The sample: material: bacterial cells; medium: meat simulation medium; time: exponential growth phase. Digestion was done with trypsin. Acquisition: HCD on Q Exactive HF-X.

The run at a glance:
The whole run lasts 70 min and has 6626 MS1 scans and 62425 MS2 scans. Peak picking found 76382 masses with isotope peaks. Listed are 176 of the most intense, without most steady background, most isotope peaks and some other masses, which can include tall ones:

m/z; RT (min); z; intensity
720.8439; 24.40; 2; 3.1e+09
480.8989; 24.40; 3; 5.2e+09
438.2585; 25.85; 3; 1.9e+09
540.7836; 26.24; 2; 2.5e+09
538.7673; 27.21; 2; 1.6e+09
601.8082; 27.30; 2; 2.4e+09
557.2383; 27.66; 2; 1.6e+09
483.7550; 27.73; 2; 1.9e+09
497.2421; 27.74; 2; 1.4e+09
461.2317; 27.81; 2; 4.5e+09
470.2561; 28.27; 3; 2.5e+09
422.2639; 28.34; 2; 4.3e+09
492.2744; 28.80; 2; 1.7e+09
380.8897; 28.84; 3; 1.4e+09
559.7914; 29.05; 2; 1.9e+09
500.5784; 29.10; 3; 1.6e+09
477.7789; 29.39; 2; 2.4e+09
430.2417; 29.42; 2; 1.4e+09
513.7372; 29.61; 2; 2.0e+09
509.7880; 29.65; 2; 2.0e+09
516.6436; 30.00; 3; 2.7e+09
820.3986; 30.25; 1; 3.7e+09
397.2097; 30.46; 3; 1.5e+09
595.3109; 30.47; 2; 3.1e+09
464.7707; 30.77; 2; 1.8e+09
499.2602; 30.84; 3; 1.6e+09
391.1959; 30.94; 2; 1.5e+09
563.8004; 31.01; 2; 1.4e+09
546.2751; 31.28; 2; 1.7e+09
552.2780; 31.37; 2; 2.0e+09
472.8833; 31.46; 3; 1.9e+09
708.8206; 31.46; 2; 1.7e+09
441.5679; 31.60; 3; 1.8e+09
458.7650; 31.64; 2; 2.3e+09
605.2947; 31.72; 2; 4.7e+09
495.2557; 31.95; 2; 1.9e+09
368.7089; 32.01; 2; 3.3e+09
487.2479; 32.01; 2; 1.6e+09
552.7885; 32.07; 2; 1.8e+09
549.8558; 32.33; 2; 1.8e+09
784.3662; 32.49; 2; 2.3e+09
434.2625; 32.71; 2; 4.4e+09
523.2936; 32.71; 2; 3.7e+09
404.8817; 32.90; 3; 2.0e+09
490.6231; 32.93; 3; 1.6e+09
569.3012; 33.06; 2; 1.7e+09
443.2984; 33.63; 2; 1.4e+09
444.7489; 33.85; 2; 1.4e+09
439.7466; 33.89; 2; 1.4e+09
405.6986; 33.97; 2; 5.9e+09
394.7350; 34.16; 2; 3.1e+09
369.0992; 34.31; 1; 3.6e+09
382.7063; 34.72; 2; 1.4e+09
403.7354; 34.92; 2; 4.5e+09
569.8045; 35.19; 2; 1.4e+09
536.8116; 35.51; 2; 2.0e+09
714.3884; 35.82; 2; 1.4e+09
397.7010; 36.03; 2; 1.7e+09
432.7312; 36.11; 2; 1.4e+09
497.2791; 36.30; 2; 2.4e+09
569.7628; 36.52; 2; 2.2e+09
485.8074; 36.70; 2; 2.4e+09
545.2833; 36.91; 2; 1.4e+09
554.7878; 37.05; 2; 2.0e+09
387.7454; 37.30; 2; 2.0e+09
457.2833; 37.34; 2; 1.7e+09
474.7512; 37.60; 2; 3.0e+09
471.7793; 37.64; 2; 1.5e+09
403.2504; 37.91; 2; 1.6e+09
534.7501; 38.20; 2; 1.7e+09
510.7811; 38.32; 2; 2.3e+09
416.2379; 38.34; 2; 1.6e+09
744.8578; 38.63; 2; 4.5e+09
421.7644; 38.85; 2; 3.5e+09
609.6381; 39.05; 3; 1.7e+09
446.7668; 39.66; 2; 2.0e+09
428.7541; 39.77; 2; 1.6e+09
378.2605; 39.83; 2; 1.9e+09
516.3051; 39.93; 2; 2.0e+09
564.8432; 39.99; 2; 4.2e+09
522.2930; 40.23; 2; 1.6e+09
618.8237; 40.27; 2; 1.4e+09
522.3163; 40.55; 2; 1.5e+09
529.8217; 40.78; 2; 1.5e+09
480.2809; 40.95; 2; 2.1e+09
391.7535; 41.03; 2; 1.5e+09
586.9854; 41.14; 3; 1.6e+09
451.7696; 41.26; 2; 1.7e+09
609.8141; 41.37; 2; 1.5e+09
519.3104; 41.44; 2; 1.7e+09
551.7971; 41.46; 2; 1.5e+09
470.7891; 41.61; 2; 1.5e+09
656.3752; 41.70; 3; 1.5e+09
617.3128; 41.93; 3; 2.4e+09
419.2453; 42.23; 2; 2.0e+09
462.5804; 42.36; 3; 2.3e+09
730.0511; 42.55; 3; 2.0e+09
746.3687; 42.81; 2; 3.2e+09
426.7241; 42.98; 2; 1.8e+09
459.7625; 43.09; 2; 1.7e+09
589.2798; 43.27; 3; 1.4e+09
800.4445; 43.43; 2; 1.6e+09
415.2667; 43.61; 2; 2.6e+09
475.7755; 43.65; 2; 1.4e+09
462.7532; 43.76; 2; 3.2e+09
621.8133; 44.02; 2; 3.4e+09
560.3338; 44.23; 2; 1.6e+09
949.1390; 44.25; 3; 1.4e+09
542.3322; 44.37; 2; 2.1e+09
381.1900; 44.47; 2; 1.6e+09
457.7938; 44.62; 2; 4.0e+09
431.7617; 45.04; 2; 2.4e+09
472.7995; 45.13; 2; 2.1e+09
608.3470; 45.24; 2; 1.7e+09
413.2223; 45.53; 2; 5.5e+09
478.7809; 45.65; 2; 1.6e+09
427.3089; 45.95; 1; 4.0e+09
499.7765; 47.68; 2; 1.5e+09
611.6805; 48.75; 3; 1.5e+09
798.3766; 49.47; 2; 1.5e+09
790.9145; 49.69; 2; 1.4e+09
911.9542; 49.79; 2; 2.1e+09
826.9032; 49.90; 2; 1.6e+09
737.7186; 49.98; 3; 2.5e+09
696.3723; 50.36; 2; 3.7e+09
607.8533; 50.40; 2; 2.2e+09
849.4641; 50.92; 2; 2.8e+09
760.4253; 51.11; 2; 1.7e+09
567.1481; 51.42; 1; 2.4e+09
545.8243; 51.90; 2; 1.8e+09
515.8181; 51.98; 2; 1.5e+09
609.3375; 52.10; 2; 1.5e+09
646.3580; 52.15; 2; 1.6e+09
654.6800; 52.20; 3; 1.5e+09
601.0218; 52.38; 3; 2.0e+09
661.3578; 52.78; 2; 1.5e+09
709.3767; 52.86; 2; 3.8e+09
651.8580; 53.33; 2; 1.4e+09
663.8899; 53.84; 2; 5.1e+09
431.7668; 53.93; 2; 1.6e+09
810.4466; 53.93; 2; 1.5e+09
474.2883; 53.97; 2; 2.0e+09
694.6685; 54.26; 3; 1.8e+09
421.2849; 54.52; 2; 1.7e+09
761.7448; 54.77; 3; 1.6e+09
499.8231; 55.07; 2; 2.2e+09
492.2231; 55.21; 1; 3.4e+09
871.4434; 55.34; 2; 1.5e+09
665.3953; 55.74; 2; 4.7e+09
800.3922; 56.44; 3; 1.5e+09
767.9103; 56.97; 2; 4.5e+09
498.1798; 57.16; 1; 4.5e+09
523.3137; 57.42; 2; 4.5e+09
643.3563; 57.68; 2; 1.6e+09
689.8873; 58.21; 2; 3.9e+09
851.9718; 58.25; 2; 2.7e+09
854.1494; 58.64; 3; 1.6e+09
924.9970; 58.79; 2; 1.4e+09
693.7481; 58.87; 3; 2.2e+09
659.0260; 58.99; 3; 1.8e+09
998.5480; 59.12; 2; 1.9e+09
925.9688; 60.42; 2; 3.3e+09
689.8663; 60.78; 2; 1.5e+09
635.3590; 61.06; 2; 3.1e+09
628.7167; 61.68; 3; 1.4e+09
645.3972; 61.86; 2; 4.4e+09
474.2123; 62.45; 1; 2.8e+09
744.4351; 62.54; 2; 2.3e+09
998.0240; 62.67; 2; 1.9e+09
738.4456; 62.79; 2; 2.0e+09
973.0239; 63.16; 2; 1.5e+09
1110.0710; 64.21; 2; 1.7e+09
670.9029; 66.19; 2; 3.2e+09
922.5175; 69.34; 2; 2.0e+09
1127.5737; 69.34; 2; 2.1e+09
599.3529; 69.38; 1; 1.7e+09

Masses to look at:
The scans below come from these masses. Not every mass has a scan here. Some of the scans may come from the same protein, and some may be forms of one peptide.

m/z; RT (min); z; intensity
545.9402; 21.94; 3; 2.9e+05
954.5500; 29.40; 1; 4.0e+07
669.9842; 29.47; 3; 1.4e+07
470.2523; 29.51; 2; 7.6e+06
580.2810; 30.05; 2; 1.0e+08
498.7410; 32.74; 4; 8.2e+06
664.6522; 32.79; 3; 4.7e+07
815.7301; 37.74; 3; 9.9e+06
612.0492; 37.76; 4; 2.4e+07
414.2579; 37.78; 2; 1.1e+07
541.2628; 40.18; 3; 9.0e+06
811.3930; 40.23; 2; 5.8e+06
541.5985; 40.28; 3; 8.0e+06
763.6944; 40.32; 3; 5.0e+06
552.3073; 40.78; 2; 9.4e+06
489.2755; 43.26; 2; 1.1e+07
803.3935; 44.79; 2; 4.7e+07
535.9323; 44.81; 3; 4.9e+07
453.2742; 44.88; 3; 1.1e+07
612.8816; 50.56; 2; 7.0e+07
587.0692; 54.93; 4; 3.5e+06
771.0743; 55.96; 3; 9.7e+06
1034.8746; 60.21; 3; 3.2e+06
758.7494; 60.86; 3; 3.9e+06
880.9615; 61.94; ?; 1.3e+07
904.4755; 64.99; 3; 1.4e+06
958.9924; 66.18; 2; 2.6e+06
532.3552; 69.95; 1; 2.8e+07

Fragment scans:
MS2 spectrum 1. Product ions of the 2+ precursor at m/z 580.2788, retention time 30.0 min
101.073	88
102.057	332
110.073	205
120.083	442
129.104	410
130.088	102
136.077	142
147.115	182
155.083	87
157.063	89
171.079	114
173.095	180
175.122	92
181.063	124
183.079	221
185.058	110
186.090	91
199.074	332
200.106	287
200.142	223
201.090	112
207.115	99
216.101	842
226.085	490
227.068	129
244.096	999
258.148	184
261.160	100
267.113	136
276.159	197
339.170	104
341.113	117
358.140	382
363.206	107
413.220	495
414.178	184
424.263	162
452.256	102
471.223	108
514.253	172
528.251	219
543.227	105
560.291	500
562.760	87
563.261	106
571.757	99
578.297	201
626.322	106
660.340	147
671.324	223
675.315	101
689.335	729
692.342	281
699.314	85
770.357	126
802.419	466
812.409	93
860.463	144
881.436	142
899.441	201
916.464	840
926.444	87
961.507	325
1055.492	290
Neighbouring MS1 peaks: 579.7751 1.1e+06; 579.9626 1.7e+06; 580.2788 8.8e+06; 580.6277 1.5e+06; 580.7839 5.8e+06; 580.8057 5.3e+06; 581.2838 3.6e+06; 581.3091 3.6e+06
Best candidate: NENIEFHEK
Confidence: high, 99%
Source protein: Glutaredoxin-like protein NrdH (nrdH, A0AAW9K100)
Peak annotations:
y1: 147.115
y2: 276.159
y3: 413.220
y4: 560.291
y5: 689.335
y6: 802.419
y7: 916.464
b2: 244.096
b3: 358.140
b4: 471.223
y1-H2O: 129.104
y1-NH3: 130.088
y2-H2O: 258.148
y5-H2O: 671.324
y7-NH3: 899.441
y8-H2O^2: 514.253
b2-H2O: 226.085
b2-NH3: 227.068
b3-NH3: 341.113
a2: 216.101
internal HE: 267.113
internal EFHE: 543.227
imm E: 102.057
imm H: 110.073
imm F: 120.083
Likely interfering peptide: EAVKESPASFNSQTSR (3+, m/z 579.96): y1 175.122, b2 201.090, y3 363.206, y5 578.297, y6 692.342, y8 926.444

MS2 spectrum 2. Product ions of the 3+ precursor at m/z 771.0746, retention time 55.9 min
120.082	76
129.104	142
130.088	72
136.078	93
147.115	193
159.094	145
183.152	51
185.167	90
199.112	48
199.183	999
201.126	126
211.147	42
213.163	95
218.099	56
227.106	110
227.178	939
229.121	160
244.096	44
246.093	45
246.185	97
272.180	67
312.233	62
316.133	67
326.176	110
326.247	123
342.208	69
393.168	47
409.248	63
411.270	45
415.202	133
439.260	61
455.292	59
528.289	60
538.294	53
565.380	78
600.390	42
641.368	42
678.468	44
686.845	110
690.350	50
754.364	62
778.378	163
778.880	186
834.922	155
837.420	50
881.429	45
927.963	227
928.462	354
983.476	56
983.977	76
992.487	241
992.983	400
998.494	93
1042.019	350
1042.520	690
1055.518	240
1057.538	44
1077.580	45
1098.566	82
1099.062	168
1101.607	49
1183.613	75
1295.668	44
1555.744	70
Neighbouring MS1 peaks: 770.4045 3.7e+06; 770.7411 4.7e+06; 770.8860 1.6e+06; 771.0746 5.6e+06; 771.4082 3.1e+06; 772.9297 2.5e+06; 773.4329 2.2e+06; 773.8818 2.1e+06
Best candidate: ILVEWINEEKGPFSEEYVK picked at isotope +2
Confidence: high, 99%
Source protein: Nucleoside triphosphate/diphosphate phosphatase (RAK27_08075, A0AAW9K4I8)
Peak annotations:
y1: 147.115
y2: 246.185
y3: 409.248
y4: 538.294
y6: 754.364
y8: 998.494
y9: 1055.518
y10: 1183.613
y13: 1555.744
y13^2: 778.378
y14^2: 834.922
y15^2: 927.963
y16^2: 992.487
y17^2: 1042.019
y18^2: 1098.566
b2: 227.178
b3: 326.247
b4: 455.292
b5: 641.368
y1-H2O: 129.104
y1-NH3: 130.088
y16-H2O^2: 983.476
y16-NH3^2: 983.977
a2: 199.183
internal LV-CO: 185.167
internal VE-CO: 201.126
internal LV: 213.163
internal VE: 229.121
internal NE: 244.096
internal EW: 316.133
internal LVE: 342.208
internal VEW: 415.202
internal LVEW: 528.289
imm F: 120.082
imm Y: 136.078
imm W: 159.094
y13^2 13C: 778.880
y15^2 13C: 928.462
y16^2 13C: 992.983
y17^2 13C: 1042.520
y18^2 13C: 1099.062

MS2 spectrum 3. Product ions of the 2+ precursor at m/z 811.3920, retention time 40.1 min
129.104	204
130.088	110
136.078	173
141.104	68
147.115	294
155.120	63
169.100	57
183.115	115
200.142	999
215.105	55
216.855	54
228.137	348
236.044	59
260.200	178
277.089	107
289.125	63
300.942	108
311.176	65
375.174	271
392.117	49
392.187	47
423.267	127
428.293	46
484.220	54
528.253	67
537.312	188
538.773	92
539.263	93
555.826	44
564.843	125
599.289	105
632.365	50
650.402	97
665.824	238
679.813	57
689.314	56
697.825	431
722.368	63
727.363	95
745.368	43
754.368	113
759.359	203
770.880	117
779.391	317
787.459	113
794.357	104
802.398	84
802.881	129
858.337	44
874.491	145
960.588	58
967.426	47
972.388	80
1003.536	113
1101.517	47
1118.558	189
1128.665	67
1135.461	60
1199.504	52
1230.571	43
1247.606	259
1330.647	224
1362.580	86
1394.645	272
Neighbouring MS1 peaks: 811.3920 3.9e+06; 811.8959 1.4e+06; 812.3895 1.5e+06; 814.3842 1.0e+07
Best candidate: NIM[Oxidation]EDESHLNYLK
Confidence: high, 99%
Source protein: Glutaredoxin-like protein NrdH (nrdH, A0AAW9K100)
Peak annotations:
y1: 147.115
y2: 260.200
y3: 423.267
y4: 537.312
y5: 650.402
y6: 787.459
y7: 874.491
y8: 1003.536
y9: 1118.558
y10: 1247.606
y11: 1394.645
y11^2: 697.825
y12^2: 754.368
b2: 228.137
b3: 375.174
b8: 972.388
b10: 1199.504
b11: 1362.580
y1-H2O: 129.104
y1-NH3: 130.088
y10-NH3: 1230.571
y11-CH4SO: 1330.647
y11-CH4SO^2: 665.824
y11-NH3^2: 689.314
y12-CH4SO^2: 722.368
y12-H2O^2: 745.368
b3-CH4SO: 311.176
a2: 200.142
p-CH4SO^2: 779.391
p-NH3^2: 802.881
internal M[Oxidation]E: 277.089
internal M[Oxidation]ED: 392.117
imm Y: 136.078

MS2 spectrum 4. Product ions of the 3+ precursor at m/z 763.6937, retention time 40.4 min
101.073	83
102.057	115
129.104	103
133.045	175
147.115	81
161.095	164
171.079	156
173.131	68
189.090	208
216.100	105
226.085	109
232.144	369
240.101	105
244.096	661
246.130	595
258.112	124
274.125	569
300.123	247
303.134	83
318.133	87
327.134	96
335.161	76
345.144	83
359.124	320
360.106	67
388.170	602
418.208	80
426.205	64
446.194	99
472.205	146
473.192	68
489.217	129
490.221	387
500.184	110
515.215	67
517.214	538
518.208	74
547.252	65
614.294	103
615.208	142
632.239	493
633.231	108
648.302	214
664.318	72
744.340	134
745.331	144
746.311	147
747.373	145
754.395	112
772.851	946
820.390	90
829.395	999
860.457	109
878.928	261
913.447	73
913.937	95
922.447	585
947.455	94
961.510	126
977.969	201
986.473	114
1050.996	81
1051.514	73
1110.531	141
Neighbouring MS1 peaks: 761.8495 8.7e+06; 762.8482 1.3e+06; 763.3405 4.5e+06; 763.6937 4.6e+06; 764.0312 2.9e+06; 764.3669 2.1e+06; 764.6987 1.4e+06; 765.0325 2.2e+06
Best candidate: TSEQSVIGC[Carbamidomethyl]NDHTLVTEADGR
Confidence: high, 99%
Source protein: Nucleoside triphosphate/diphosphate phosphatase (RAK27_08075, A0AAW9K4I8)
Peak annotations:
y2: 232.144
y4: 418.208
y5: 547.252
y6: 648.302
y7: 747.373
y8: 860.457
y9: 961.510
y12^2: 664.318
y13^2: 744.340
y14^2: 772.851
y15^2: 829.395
y16^2: 878.928
y17^2: 922.447
y18^2: 986.473
y19^2: 1050.996
b2: 189.090
b3: 318.133
b4: 446.194
y15-H2O^2: 820.390
y17-H2O^2: 913.447
y17-NH3^2: 913.937
y18-NH3^2: 977.969
b2-H2O: 171.079
b3-H2O: 300.123
b5-H2O: 515.215
a2: 161.095
internal QS: 216.100
internal EQ-H2O: 240.101
internal ADG: 244.096
internal EQ: 258.112
internal SEQ-H2O: 327.134
internal SEQ: 345.144
imm Q: 101.073
imm E: 102.057
imm C(cam): 133.045

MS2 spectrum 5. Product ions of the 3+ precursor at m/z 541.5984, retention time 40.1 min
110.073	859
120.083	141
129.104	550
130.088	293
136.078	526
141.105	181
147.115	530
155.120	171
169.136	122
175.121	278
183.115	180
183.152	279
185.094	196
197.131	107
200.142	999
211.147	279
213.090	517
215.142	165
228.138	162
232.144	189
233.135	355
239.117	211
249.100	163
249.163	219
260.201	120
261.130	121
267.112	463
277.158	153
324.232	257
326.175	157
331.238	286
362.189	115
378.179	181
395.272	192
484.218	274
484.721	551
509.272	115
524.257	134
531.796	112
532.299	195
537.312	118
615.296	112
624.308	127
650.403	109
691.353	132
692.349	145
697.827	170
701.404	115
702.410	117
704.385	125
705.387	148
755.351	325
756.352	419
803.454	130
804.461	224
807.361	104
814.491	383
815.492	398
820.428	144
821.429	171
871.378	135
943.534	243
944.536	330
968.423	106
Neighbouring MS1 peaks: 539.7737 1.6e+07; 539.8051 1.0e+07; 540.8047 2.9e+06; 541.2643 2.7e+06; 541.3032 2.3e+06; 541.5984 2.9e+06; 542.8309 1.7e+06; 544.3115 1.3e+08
Best candidate: NIM[Oxidation]EDESHLNYLK picked at isotope +1
Confidence: medium, 80%
Source protein: Glutaredoxin-like protein NrdH (nrdH, A0AAW9K100), if the peptide is right
Peak annotations:
y1: 147.115
y2: 260.201
y4: 537.312
y5: 650.403
y10^2: 624.308
y11^2: 697.827
b2: 228.138
y1-H2O: 129.104
y1-NH3: 130.088
a2: 200.142
imm H: 110.073
imm Y: 136.078

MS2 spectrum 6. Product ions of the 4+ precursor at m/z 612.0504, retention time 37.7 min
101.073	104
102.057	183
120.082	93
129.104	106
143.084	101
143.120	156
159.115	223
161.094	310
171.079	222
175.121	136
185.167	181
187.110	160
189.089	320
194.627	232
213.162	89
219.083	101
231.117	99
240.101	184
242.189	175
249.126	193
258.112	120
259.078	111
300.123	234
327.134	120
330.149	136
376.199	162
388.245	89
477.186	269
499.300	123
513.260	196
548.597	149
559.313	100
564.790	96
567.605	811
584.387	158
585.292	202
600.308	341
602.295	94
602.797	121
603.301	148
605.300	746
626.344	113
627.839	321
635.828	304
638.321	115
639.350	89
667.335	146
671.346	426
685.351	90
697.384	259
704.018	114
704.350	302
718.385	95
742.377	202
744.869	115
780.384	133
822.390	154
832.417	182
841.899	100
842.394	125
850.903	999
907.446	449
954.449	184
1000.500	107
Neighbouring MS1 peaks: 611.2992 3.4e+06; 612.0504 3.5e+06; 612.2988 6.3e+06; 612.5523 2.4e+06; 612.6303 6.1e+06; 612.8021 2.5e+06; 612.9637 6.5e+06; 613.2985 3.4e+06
Relative to scan 4, this peptide measures about 156.11 Da heavier. The peaks in common include that scan's b2. Moved by the same mass, divided by the ion's charge: that scan's y12^2 to 742.377 (y13^2 here), y13^2 to 822.390 (y14^2 here), y14^2 to 850.903 (y15^2 here), y15^2 to 907.446 (y16^2 here), y17^2 to 1000.500 (y18^2 here).
Best candidate: TSEQSVIGC[Carbamidomethyl]NDHTLVTEADGRR
Confidence: high, 99%
Source protein: Nucleoside triphosphate/diphosphate phosphatase (RAK27_08075, A0AAW9K4I8)
Peak annotations:
y1: 175.121
y3: 388.245
y3^2: 194.627
y10^2: 559.313
y11^2: 627.839
y12^2: 685.351
y13^2: 742.377
y14^2: 822.390
y14^3: 548.597
y15^2: 850.903
y15^3: 567.605
y16^2: 907.446
y16^3: 605.300
y17^3: 638.321
y18^2: 1000.500
y18^3: 667.335
b2: 189.089
y15-H2O^2: 841.899
y15-NH3^2: 842.394
b2-H2O: 171.079
b3-H2O: 300.123
a2: 161.094
internal SV-CO: 159.115
internal VI-CO: 185.167
internal SV: 187.110
internal VI: 213.162
internal EQ-H2O: 240.101
internal EQ: 258.112
imm Q: 101.073
imm E: 102.057
Likely interfering peptide: EFAM[Oxidation]AAAM[Oxidation]NGIALHGGSR (3+, m/z 612.63): y4 376.199, y5 513.260, y6 626.344, y7 697.384

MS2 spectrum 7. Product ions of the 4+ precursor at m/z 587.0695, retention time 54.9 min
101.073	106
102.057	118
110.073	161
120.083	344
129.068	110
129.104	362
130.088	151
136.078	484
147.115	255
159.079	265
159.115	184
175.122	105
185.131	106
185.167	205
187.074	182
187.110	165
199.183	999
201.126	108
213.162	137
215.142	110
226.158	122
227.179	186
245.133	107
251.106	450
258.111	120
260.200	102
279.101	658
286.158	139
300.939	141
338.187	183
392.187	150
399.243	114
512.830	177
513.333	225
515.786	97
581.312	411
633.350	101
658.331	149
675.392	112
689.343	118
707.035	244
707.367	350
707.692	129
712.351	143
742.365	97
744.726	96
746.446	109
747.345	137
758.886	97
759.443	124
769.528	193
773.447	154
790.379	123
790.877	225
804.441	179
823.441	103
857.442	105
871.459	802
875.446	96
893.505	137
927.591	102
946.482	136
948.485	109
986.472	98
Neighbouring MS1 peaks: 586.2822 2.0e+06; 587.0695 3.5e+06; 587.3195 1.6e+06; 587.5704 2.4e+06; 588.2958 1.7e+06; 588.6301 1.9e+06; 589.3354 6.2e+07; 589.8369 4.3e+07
Best candidate: LIDYVPKEDIEHFC[Carbamidomethyl]LVNLK
Confidence: fairly high, 90%
Source protein: PucR family transcriptional regulator ligand-binding domain-containing protein (RAK27_04660, A0AAW9JRL6)
Peak annotations:
y1: 147.115
y2: 260.200
y7: 893.505
y8^2: 515.786
y12^2: 758.886
y14^2: 871.459
y14^3: 581.312
y17^3: 707.035
y18^3: 744.726
b2: 227.179
y1-H2O: 129.104
y1-NH3: 130.088
a2: 199.183
internal IDY: 392.187
imm E: 102.057
imm H: 110.073
imm F: 120.083
imm Y: 136.078
y17^3 13C: 707.367

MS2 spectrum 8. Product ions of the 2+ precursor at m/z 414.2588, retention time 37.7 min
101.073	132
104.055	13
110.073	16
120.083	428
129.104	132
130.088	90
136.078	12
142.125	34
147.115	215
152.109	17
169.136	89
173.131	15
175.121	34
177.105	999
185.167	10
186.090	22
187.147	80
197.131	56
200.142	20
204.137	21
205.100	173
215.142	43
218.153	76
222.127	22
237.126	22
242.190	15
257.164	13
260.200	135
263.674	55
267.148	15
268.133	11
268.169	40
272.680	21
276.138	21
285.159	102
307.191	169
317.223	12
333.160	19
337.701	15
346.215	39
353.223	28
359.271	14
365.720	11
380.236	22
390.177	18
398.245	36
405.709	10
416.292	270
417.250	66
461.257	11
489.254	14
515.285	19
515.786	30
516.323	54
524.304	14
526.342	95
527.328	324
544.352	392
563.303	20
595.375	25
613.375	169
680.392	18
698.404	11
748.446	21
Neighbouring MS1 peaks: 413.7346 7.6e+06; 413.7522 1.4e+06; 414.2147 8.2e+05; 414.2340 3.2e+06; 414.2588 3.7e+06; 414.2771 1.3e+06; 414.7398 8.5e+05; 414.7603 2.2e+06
Best candidate: LTPVLER
Confidence: very low, 30%
Source protein: Osmoprotectant ABC transporter substrate-binding protein (RAK27_09280, A0AAW9JUA5), if the peptide is right
Peak annotations:
y1: 175.121
y3: 417.250
y4: 516.323
y5: 613.375
y5^2: 307.191
b2: 215.142
b2-H2O: 197.131
a2: 187.147

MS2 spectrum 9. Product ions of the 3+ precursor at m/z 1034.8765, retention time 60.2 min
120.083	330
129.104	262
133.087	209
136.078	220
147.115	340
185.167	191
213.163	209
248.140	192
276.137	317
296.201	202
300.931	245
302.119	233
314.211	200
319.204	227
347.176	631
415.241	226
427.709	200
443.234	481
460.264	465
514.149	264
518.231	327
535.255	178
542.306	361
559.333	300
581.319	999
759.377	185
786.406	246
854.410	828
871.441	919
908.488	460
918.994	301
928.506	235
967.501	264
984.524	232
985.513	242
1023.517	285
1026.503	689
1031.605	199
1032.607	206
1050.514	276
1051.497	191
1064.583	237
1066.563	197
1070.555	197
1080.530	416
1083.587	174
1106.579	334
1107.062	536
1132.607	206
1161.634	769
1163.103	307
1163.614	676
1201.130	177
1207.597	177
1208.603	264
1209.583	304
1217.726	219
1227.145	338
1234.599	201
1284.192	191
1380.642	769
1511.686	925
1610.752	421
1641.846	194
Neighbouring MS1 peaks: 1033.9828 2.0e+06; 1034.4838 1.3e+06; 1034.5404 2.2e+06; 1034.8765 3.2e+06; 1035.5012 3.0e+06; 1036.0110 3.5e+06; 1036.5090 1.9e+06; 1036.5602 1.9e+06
Best candidate: IGSYNLQILEDDRQFFPPYDASLVATK picked at isotope +2
Confidence: fairly high, 85%
Source protein: Osmoprotectant ABC transporter substrate-binding protein (RAK27_09280, A0AAW9JUA5)
Peak annotations:
y1: 147.115
y3: 319.204
y9: 967.501
y10: 1064.583
y11: 1161.634
y11^2: 581.319
y17^2: 985.513
y19^2: 1106.579
y20^2: 1163.103
y21^2: 1227.145
b5: 535.255
b13^2: 759.377
y1-H2O: 129.104
y16-H2O^2: 918.994
b5-NH3: 518.231
imm F: 120.083
imm Y: 136.078
y20^2 13C: 1163.614

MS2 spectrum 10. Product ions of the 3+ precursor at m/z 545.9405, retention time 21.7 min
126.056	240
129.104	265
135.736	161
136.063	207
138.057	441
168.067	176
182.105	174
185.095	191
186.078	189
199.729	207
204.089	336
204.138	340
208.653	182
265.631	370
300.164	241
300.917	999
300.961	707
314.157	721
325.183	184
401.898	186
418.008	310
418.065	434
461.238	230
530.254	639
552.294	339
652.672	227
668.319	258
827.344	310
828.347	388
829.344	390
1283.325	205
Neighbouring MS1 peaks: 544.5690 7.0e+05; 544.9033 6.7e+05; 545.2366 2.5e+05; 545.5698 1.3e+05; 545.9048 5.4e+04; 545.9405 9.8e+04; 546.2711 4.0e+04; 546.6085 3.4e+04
Best candidate: no peptide assigned

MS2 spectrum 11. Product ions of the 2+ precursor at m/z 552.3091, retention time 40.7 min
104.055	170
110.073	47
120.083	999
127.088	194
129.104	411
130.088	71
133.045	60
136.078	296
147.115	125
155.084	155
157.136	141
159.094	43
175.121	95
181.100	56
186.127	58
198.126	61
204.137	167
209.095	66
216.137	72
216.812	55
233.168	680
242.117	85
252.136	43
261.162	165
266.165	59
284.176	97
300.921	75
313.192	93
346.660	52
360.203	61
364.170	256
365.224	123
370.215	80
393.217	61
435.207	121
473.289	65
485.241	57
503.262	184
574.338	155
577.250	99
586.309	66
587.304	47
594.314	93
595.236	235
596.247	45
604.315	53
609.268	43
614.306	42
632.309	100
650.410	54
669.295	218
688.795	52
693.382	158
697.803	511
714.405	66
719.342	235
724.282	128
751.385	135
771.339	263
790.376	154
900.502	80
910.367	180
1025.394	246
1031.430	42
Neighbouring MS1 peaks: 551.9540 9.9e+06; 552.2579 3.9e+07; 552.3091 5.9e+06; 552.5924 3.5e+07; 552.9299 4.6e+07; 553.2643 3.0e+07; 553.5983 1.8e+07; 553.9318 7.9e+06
Best candidate: EPAIVYFHK
Confidence: fairly high, 90%
Source protein: Nucleoside triphosphate/diphosphate phosphatase (RAK27_08075, A0AAW9K4I8)
Peak annotations:
y1: 147.115
y2: 284.176
y4: 594.314
y5: 693.382
y1-NH3: 130.088
b2-H2O: 209.095
b4-H2O: 393.217
imm H: 110.073
imm F: 120.083
imm Y: 136.078

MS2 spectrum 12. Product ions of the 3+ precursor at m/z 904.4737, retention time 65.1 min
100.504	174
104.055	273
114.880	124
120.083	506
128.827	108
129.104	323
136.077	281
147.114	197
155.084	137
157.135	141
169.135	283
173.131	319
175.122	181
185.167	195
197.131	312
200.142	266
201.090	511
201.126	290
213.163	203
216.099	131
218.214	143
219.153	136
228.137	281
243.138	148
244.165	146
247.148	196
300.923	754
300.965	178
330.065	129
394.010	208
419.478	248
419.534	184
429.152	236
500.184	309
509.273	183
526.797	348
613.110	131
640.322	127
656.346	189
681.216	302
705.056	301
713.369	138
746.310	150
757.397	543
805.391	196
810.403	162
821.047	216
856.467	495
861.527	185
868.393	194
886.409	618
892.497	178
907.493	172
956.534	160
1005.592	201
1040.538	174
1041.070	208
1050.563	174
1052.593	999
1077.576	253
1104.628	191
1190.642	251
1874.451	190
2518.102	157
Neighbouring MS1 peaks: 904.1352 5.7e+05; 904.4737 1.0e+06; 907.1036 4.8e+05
Best candidate: EAMDALDISLKEDVQPVVTFFQSK picked at isotope +1
Confidence: medium, 75%
Lower-ranked matches: EAMDALDISLKEDVQ[Deamidated]PVVTFFQSK, very low, 10%
Either deamidation, or the instrument picked a heavier isotope.
Source protein: PucR family transcriptional regulator ligand-binding domain-containing protein (RAK27_04660, A0AAW9JRL6)
Peak annotations for the leading candidate:
y1: 147.114
y4: 509.273
y5: 656.346
y6: 757.397
y7: 856.467
y9: 1052.593
y9^2: 526.797
b2: 201.090
b7: 746.310
y1-H2O: 129.104
b4-H2O: 429.152
b5-H2O: 500.184
imm M: 104.055
imm F: 120.083

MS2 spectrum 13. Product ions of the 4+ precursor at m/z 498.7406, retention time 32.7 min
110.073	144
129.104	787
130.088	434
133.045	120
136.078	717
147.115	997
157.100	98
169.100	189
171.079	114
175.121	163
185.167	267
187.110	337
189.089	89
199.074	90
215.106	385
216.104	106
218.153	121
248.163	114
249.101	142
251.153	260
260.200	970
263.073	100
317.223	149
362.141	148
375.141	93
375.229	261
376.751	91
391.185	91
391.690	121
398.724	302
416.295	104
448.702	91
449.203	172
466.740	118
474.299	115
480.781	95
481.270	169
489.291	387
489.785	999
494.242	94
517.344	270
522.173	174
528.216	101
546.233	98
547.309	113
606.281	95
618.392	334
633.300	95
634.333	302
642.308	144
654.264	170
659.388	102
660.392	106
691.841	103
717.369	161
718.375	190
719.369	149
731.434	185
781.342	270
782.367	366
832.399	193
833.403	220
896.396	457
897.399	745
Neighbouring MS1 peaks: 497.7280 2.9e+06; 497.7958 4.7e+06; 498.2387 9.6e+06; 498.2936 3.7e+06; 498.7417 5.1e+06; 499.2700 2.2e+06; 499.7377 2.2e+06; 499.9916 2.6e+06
Best candidate: IHLYSKPNC[Carbamidomethyl]PQC[Carbamidomethyl]DMTK
Confidence: fairly high, 90%
Source protein: Glutaredoxin-like protein NrdH (nrdH, A0AAW9K100)
Peak annotations:
y1: 147.115
y2: 248.163
y5: 654.264
b2: 251.153
y1-NH3: 130.088
imm H: 110.073
imm C(cam): 133.045
imm Y: 136.078

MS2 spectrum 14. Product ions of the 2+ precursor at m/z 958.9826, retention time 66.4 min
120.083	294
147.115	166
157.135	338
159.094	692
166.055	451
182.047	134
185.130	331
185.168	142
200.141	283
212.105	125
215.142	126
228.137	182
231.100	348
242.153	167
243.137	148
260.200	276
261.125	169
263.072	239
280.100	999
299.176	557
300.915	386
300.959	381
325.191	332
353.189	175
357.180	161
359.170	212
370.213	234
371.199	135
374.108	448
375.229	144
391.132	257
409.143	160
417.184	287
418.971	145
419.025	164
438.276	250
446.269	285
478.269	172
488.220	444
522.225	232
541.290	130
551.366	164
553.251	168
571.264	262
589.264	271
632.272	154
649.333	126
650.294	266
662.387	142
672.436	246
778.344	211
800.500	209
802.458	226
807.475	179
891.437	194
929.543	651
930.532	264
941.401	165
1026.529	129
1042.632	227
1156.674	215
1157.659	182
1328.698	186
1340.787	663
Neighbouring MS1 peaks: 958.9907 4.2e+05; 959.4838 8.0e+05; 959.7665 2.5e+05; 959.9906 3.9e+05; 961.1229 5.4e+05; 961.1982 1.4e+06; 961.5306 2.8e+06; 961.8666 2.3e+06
Best candidate: TEWATPNLILQQLENM[Oxidation]
Confidence: fairly high, 90%
Source protein: D-alanyl carrier protein (dltC, A0AAW9JXL5)
Peak annotations:
y1: 166.055
y2: 280.100
y3: 409.143
y4: 522.225
y5: 650.294
y6: 778.344
y7: 891.437
y11: 1328.698
b2: 231.100
b3: 417.184
b4: 488.220
b5: 589.264
b9: 1026.529
y2-NH3: 263.072
y3-H2O: 391.132
y5-H2O: 632.272
b5-H2O: 571.264
internal PNL: 325.191
internal LEN: 357.180
internal LQQ: 370.213
internal QLE: 371.199
internal PNLI: 438.276
imm W: 159.094

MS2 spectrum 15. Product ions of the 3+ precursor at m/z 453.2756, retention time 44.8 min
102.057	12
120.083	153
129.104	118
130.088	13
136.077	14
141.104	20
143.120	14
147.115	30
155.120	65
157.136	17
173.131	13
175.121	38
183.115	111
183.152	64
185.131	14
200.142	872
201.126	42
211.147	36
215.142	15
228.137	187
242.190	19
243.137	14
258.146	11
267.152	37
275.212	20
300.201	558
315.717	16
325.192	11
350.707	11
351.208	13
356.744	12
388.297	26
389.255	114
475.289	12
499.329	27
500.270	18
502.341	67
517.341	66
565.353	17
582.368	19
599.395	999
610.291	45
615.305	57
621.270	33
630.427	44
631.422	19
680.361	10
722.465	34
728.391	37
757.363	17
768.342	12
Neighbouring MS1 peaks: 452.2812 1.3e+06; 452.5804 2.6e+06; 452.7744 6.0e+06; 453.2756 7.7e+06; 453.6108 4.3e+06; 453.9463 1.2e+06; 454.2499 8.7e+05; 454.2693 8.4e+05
Best candidate: DLKEEIIELKK
Confidence: fairly high, 90%
Source protein: Lipoprotein (RAK27_02830, A0AAW9JZ25)
Peak annotations:
y1: 147.115
y2: 275.212
y3: 388.297
y4: 517.341
y5: 630.427
y5^2: 315.717
y9^2: 565.353
b5: 615.305
b6: 728.391
y1-H2O: 129.104
y1-NH3: 130.088
y4-H2O: 499.329
a2: 201.126
imm E: 102.057

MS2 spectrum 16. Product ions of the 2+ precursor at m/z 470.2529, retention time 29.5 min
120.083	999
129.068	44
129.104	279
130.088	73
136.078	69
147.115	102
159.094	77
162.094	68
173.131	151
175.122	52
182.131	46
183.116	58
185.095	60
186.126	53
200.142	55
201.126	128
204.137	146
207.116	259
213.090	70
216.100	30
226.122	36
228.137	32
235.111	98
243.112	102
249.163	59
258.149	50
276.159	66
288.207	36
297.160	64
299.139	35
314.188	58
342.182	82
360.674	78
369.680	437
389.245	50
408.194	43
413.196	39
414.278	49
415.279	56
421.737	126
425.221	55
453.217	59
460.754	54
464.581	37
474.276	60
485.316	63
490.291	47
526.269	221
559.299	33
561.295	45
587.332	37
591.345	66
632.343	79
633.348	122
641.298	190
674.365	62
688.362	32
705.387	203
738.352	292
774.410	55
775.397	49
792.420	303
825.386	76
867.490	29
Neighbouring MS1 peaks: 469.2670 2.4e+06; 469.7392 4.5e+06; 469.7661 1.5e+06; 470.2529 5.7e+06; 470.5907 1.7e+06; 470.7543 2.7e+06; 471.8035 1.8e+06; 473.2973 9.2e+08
Best candidate: FSNTTIEK
Confidence: fairly high, 90%
Source protein: PucR family transcriptional regulator ligand-binding domain-containing protein (RAK27_04660, A0AAW9JRL6)
Peak annotations:
y1: 147.115
y2: 276.159
y3: 389.245
y4: 490.291
y5: 591.345
y6: 705.387
y7: 792.420
b2: 235.111
y1-H2O: 129.104
y1-NH3: 130.088
y2-H2O: 258.149
y6-NH3: 688.362
y7-H2O: 774.410
y7-NH3: 775.397
a2: 207.116
imm F: 120.083

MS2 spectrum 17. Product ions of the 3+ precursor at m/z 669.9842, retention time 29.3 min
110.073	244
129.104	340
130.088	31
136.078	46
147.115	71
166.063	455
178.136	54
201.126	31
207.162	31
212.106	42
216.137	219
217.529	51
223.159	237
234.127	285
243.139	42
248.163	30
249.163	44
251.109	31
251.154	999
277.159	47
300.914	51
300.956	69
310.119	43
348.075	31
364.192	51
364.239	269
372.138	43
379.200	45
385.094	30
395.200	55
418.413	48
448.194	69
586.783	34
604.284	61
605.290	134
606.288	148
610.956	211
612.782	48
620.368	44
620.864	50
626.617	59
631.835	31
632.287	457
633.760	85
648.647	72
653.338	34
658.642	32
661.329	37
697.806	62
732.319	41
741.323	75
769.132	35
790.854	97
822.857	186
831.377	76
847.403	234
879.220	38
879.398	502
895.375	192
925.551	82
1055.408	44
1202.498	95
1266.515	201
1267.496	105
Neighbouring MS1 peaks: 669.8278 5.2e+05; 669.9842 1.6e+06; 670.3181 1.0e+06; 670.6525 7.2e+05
Relative to scan 13, the neutral mass is about 16.00 Da heavier. The peaks in common include scan 13's b2, y1 and y2.
Best candidate: IHLYSKPNC[Carbamidomethyl]PQC[Carbamidomethyl]DM[Oxidation]TK
Confidence: high, 99%
Source protein: Glutaredoxin-like protein NrdH (nrdH, A0AAW9K100)
Peak annotations:
y1: 147.115
y2: 248.163
y3: 395.200
y7: 895.375
y7^2: 448.194
y8: 1055.408
y10: 1266.515
y10^2: 633.760
y11^2: 697.806
y12^2: 741.323
y13^2: 822.857
y14^2: 879.398
y15^3: 632.287
b2: 251.154
b3: 364.239
y1-H2O: 129.104
y1-NH3: 130.088
y7-CH4SO: 831.377
y12-H2O^2: 732.319
y13-CH4SO^2: 790.854
y14-CH4SO^2: 847.403
b11-NH3^2: 661.329
a2: 223.159
p-CH4SO^3: 648.647
internal PN: 212.106
internal SK: 216.137
internal LY-CO: 249.163
internal LY: 277.159
internal LYS: 364.192
internal PNC[Carbamidomethyl]: 372.138
internal YSK: 379.200
imm H: 110.073
imm Y: 136.078

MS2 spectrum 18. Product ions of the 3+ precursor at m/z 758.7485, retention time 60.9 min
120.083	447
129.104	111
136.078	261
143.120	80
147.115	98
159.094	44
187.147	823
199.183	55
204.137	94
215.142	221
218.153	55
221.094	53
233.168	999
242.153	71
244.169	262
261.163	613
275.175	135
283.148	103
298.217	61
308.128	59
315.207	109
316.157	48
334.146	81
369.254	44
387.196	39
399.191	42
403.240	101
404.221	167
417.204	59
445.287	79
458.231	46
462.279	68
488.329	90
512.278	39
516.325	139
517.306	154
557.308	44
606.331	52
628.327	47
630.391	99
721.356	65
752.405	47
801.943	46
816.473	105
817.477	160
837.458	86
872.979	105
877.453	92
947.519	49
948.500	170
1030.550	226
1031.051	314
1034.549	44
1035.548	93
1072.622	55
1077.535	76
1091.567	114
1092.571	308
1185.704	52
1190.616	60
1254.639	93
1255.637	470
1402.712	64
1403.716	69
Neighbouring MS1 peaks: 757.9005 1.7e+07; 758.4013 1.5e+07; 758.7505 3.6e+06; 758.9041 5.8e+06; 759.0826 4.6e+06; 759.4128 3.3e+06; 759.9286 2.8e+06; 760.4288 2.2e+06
Best candidate: TISDLAAVANKLEAGVDTTWAK
Confidence: high, 99%
Source protein: Osmoprotectant ABC transporter substrate-binding protein (RAK27_09280, A0AAW9JUA5)
Peak annotations:
y1: 147.115
y2: 218.153
y5: 606.331
y6: 721.356
y8: 877.453
y9: 948.500
y10: 1077.535
y11: 1190.616
y14^2: 752.405
y15^2: 801.943
y16^2: 837.458
y17^2: 872.979
y20^2: 1030.550
b2: 215.142
b4: 417.204
y1-H2O: 129.104
b4-H2O: 399.191
b5-H2O: 512.278
a2: 187.147
internal AAV: 242.153
internal ISD: 316.157
internal SDLA: 387.196
imm W: 159.094
y20^2 13C: 1031.051

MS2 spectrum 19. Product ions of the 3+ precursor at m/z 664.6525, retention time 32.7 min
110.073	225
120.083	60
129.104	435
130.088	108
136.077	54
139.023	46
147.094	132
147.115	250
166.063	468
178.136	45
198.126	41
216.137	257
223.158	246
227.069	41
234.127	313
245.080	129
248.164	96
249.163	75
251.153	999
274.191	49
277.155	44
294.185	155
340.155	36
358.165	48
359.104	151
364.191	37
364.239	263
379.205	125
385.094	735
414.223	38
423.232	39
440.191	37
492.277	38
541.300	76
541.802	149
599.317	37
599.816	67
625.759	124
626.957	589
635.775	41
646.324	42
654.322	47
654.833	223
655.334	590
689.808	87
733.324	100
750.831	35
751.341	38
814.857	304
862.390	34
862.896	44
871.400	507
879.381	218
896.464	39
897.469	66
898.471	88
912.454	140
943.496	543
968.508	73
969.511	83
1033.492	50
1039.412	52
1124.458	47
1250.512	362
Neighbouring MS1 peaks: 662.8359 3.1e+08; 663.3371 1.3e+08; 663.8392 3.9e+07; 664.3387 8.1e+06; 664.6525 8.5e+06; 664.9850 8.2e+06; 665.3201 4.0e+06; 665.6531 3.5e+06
The same neutral mass as scan 13, in a different charge state and at about the same time. Shared peaks include scan 13's b2, y1 and y2.
Best candidate: IHLYSKPNC[Carbamidomethyl]PQC[Carbamidomethyl]DMTK
Confidence: high, 99%
Source protein: Glutaredoxin-like protein NrdH (nrdH, A0AAW9K100)
Peak annotations:
y1: 147.115
y2: 248.164
y3: 379.205
y7: 879.381
y7^2: 440.191
y8: 1039.412
y10: 1250.512
y10^2: 625.759
y11^2: 689.808
y12^2: 733.324
y13^2: 814.857
y14^2: 871.400
y15^3: 626.957
b2: 251.153
b3: 364.239
y1-H2O: 129.104
y1-NH3: 130.088
y14-H2O^2: 862.390
a2: 223.158
internal LYS: 364.191
imm H: 110.073
imm Y: 136.077
y14-H2O^2 13C: 862.896

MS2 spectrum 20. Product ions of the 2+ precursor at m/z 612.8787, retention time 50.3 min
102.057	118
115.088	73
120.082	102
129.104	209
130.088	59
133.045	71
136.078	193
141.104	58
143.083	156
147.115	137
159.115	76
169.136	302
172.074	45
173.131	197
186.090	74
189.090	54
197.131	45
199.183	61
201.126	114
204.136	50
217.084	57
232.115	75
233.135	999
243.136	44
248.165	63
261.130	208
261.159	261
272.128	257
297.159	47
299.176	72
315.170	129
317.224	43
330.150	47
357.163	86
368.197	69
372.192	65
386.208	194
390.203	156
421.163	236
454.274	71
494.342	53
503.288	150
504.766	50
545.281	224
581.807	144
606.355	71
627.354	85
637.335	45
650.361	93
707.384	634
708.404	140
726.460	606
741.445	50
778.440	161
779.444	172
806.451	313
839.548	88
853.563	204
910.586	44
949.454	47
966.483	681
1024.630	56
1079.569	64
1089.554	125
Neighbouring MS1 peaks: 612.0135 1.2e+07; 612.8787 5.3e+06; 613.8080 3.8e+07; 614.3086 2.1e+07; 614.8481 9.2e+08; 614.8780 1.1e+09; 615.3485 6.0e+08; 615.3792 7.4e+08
Best candidate: SLNALPAAGIGIK
Confidence: high, 99%
Source protein: PucR family transcriptional regulator ligand-binding domain-containing protein (RAK27_04660, A0AAW9JRL6)
Peak annotations:
y1: 147.115
y3: 317.224
y8: 726.460
y9: 839.548
y10: 910.586
y11: 1024.630
b2: 201.126
b3: 315.170
b4: 386.208
y1-H2O: 129.104
y1-NH3: 130.088
b3-H2O: 297.159
b4-H2O: 368.197
b7-NH3: 650.361
a2: 173.131

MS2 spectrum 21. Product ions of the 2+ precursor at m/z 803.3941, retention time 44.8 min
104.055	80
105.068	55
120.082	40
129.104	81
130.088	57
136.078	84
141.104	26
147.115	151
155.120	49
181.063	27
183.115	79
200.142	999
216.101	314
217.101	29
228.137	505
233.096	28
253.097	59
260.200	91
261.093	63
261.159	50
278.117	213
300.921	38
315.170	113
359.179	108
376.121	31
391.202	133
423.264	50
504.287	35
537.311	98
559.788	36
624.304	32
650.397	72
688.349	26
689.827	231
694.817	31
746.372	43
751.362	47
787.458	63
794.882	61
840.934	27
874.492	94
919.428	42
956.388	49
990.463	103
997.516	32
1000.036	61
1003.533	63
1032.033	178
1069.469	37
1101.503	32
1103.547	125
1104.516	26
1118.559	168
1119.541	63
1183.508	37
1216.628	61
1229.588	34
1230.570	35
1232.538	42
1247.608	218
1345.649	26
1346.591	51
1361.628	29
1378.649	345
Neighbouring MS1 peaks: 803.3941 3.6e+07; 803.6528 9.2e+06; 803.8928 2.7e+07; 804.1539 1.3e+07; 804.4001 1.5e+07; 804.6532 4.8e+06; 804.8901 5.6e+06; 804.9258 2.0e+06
Compared with scan 3, the neutral mass is about 16.00 Da lighter. The peaks in common include that scan's y3, y4, y5, y6, y7, y8, y9 and y10. Shifted by that mass: scan 3's b3 to 359.179, b8 to 956.388, b10 to 1183.508, b11 to 1346.591, y11 to 1378.649.
Best candidate: NIMEDESHLNYLK
Confidence: high, 99%
Source protein: Glutaredoxin-like protein NrdH (nrdH, A0AAW9K100)
Peak annotations:
y1: 147.115
y2: 260.200
y3: 423.264
y4: 537.311
y5: 650.397
y6: 787.458
y7: 874.492
y8: 1003.533
y9: 1118.559
y9^2: 559.788
y10: 1247.608
y10^2: 624.304
y11: 1378.649
y11^2: 689.827
y12^2: 746.372
b2: 228.137
b3: 359.179
b8: 956.388
b9: 1069.469
b10: 1183.508
b11: 1346.591
y1-H2O: 129.104
y1-NH3: 130.088
y10-H2O: 1229.588
y10-NH3: 1230.570
y11-NH3: 1361.628
a2: 200.142
p-NH3^2: 794.882
internal ME-CO: 233.096
internal ME: 261.093
internal NY: 278.117
internal MED: 376.121
internal LNY: 391.202
internal LNYL: 504.287
imm M: 104.055
imm Y: 136.078

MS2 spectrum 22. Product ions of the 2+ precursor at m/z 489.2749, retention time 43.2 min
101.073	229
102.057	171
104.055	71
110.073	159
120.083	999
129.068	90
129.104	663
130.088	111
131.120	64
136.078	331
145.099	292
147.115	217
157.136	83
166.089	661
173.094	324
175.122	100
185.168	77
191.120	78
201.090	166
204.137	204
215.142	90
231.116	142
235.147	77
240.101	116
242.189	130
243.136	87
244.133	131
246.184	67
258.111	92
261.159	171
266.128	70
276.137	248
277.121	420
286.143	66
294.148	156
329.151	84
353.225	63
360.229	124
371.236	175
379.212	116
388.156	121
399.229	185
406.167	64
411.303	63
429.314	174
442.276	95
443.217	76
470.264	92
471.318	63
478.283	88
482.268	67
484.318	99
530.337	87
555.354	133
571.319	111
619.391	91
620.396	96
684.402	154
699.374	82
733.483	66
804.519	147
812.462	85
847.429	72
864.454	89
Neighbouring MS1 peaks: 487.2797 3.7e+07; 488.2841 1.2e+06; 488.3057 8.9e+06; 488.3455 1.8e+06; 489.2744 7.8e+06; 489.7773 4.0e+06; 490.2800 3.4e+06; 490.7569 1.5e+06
Best candidate: IKELAEQF
Confidence: high, 99%
Source protein: Lipoprotein (RAK27_02830, A0AAW9JZ25)
Peak annotations:
y1: 166.089
y2: 294.148
y7: 864.454
b2: 242.189
b3: 371.236
b4: 484.318
b5: 555.354
b6: 684.402
b7: 812.462
y2-H2O: 276.137
y2-NH3: 277.121
y3-NH3: 406.167
y7-NH3: 847.429
b3-H2O: 353.225
internal AEQ: 329.151
internal ELAE: 443.217
imm Q: 101.073
imm E: 102.057
imm F: 120.083

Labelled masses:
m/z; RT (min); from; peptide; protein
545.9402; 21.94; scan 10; unknown; -
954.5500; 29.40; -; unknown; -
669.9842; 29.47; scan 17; IHLYSKPNC[Carbamidomethyl]PQC[Carbamidomethyl]DM[Oxidation]TK; nrdH
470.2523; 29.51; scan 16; FSNTTIEK; PucR family transcriptional regulator ligand-binding domain-containing protein (A0AAW9JRL6)
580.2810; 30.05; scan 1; NENIEFHEK; nrdH
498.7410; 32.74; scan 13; IHLYSKPNC[Carbamidomethyl]PQC[Carbamidomethyl]DMTK; nrdH
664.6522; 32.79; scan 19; IHLYSKPNC[Carbamidomethyl]PQC[Carbamidomethyl]DMTK; nrdH
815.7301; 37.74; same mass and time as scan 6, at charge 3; TSEQSVIGC[Carbamidomethyl]NDHTLVTEADGRR; Nucleoside triphosphate/diphosphate phosphatase (A0AAW9K4I8)
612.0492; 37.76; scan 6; TSEQSVIGC[Carbamidomethyl]NDHTLVTEADGRR; Nucleoside triphosphate/diphosphate phosphatase (A0AAW9K4I8)
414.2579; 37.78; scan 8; LTPVLER (only a guess); Osmoprotectant ABC transporter substrate-binding protein (A0AAW9JUA5), if the peptide is right
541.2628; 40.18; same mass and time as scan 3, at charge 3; NIM[Oxidation]EDESHLNYLK; nrdH
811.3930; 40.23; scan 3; NIM[Oxidation]EDESHLNYLK; nrdH
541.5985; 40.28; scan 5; NIM[Oxidation]EDESHLNYLK picked at isotope +1 (uncertain); nrdH, if the peptide is right
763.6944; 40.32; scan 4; TSEQSVIGC[Carbamidomethyl]NDHTLVTEADGR; Nucleoside triphosphate/diphosphate phosphatase (A0AAW9K4I8)
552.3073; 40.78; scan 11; EPAIVYFHK; Nucleoside triphosphate/diphosphate phosphatase (A0AAW9K4I8)
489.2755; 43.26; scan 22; IKELAEQF; Lipoprotein (A0AAW9JZ25)
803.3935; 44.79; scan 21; NIMEDESHLNYLK; nrdH
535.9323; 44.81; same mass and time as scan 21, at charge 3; NIMEDESHLNYLK; nrdH
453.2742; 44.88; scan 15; DLKEEIIELKK; Lipoprotein (A0AAW9JZ25)
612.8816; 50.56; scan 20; SLNALPAAGIGIK; PucR family transcriptional regulator ligand-binding domain-containing protein (A0AAW9JRL6)
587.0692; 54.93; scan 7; LIDYVPKEDIEHFC[Carbamidomethyl]LVNLK; PucR family transcriptional regulator ligand-binding domain-containing protein (A0AAW9JRL6)
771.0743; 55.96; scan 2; ILVEWINEEKGPFSEEYVK picked at isotope +2; Nucleoside triphosphate/diphosphate phosphatase (A0AAW9K4I8)
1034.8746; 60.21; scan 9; IGSYNLQILEDDRQFFPPYDASLVATK picked at isotope +2; Osmoprotectant ABC transporter substrate-binding protein (A0AAW9JUA5)
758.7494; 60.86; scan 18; TISDLAAVANKLEAGVDTTWAK; Osmoprotectant ABC transporter substrate-binding protein (A0AAW9JUA5)
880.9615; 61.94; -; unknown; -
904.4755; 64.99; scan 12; EAMDALDISLKEDVQPVVTFFQSK picked at isotope +1 (uncertain); PucR family transcriptional regulator ligand-binding domain-containing protein (A0AAW9JRL6)
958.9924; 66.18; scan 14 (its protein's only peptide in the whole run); TEWATPNLILQQLENM[Oxidation]; dltC (rests on one peptide)
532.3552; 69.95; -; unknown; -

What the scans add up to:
- Scans 1, 3, 13, 17, 19 and 21: 3 peptides of Glutaredoxin-like protein NrdH (nrdH, A0AAW9K100). These scans cover residues 4-19 and 24-45 of its 77 residues. Scan 5 may belong here too.
- Scans 2, 4, 6 and 11: 4 peptides of Nucleoside triphosphate/diphosphate phosphatase (RAK27_08075, A0AAW9K4I8). These scans cover residues 33-54, 59-67 and 147-165 of its 177 residues.
- Scans 7, 12, 16 and 20: 4 peptides of PucR family transcriptional regulator ligand-binding domain-containing protein (RAK27_04660, A0AAW9JRL6). These scans cover residues 70-82, 190-197, 422-445 and 450-468 of its 546 residues.
- Scans 9 and 18: 2 peptides of Osmoprotectant ABC transporter substrate-binding protein (RAK27_09280, A0AAW9JUA5). These scans cover residues 157-178 and 227-253 of its 308 residues. Scan 8 may belong here too.
- Scans 15 and 22: 2 peptides of Lipoprotein (RAK27_02830, A0AAW9JZ25). These scans cover residues 97-107 and 125-132 of its 132 residues.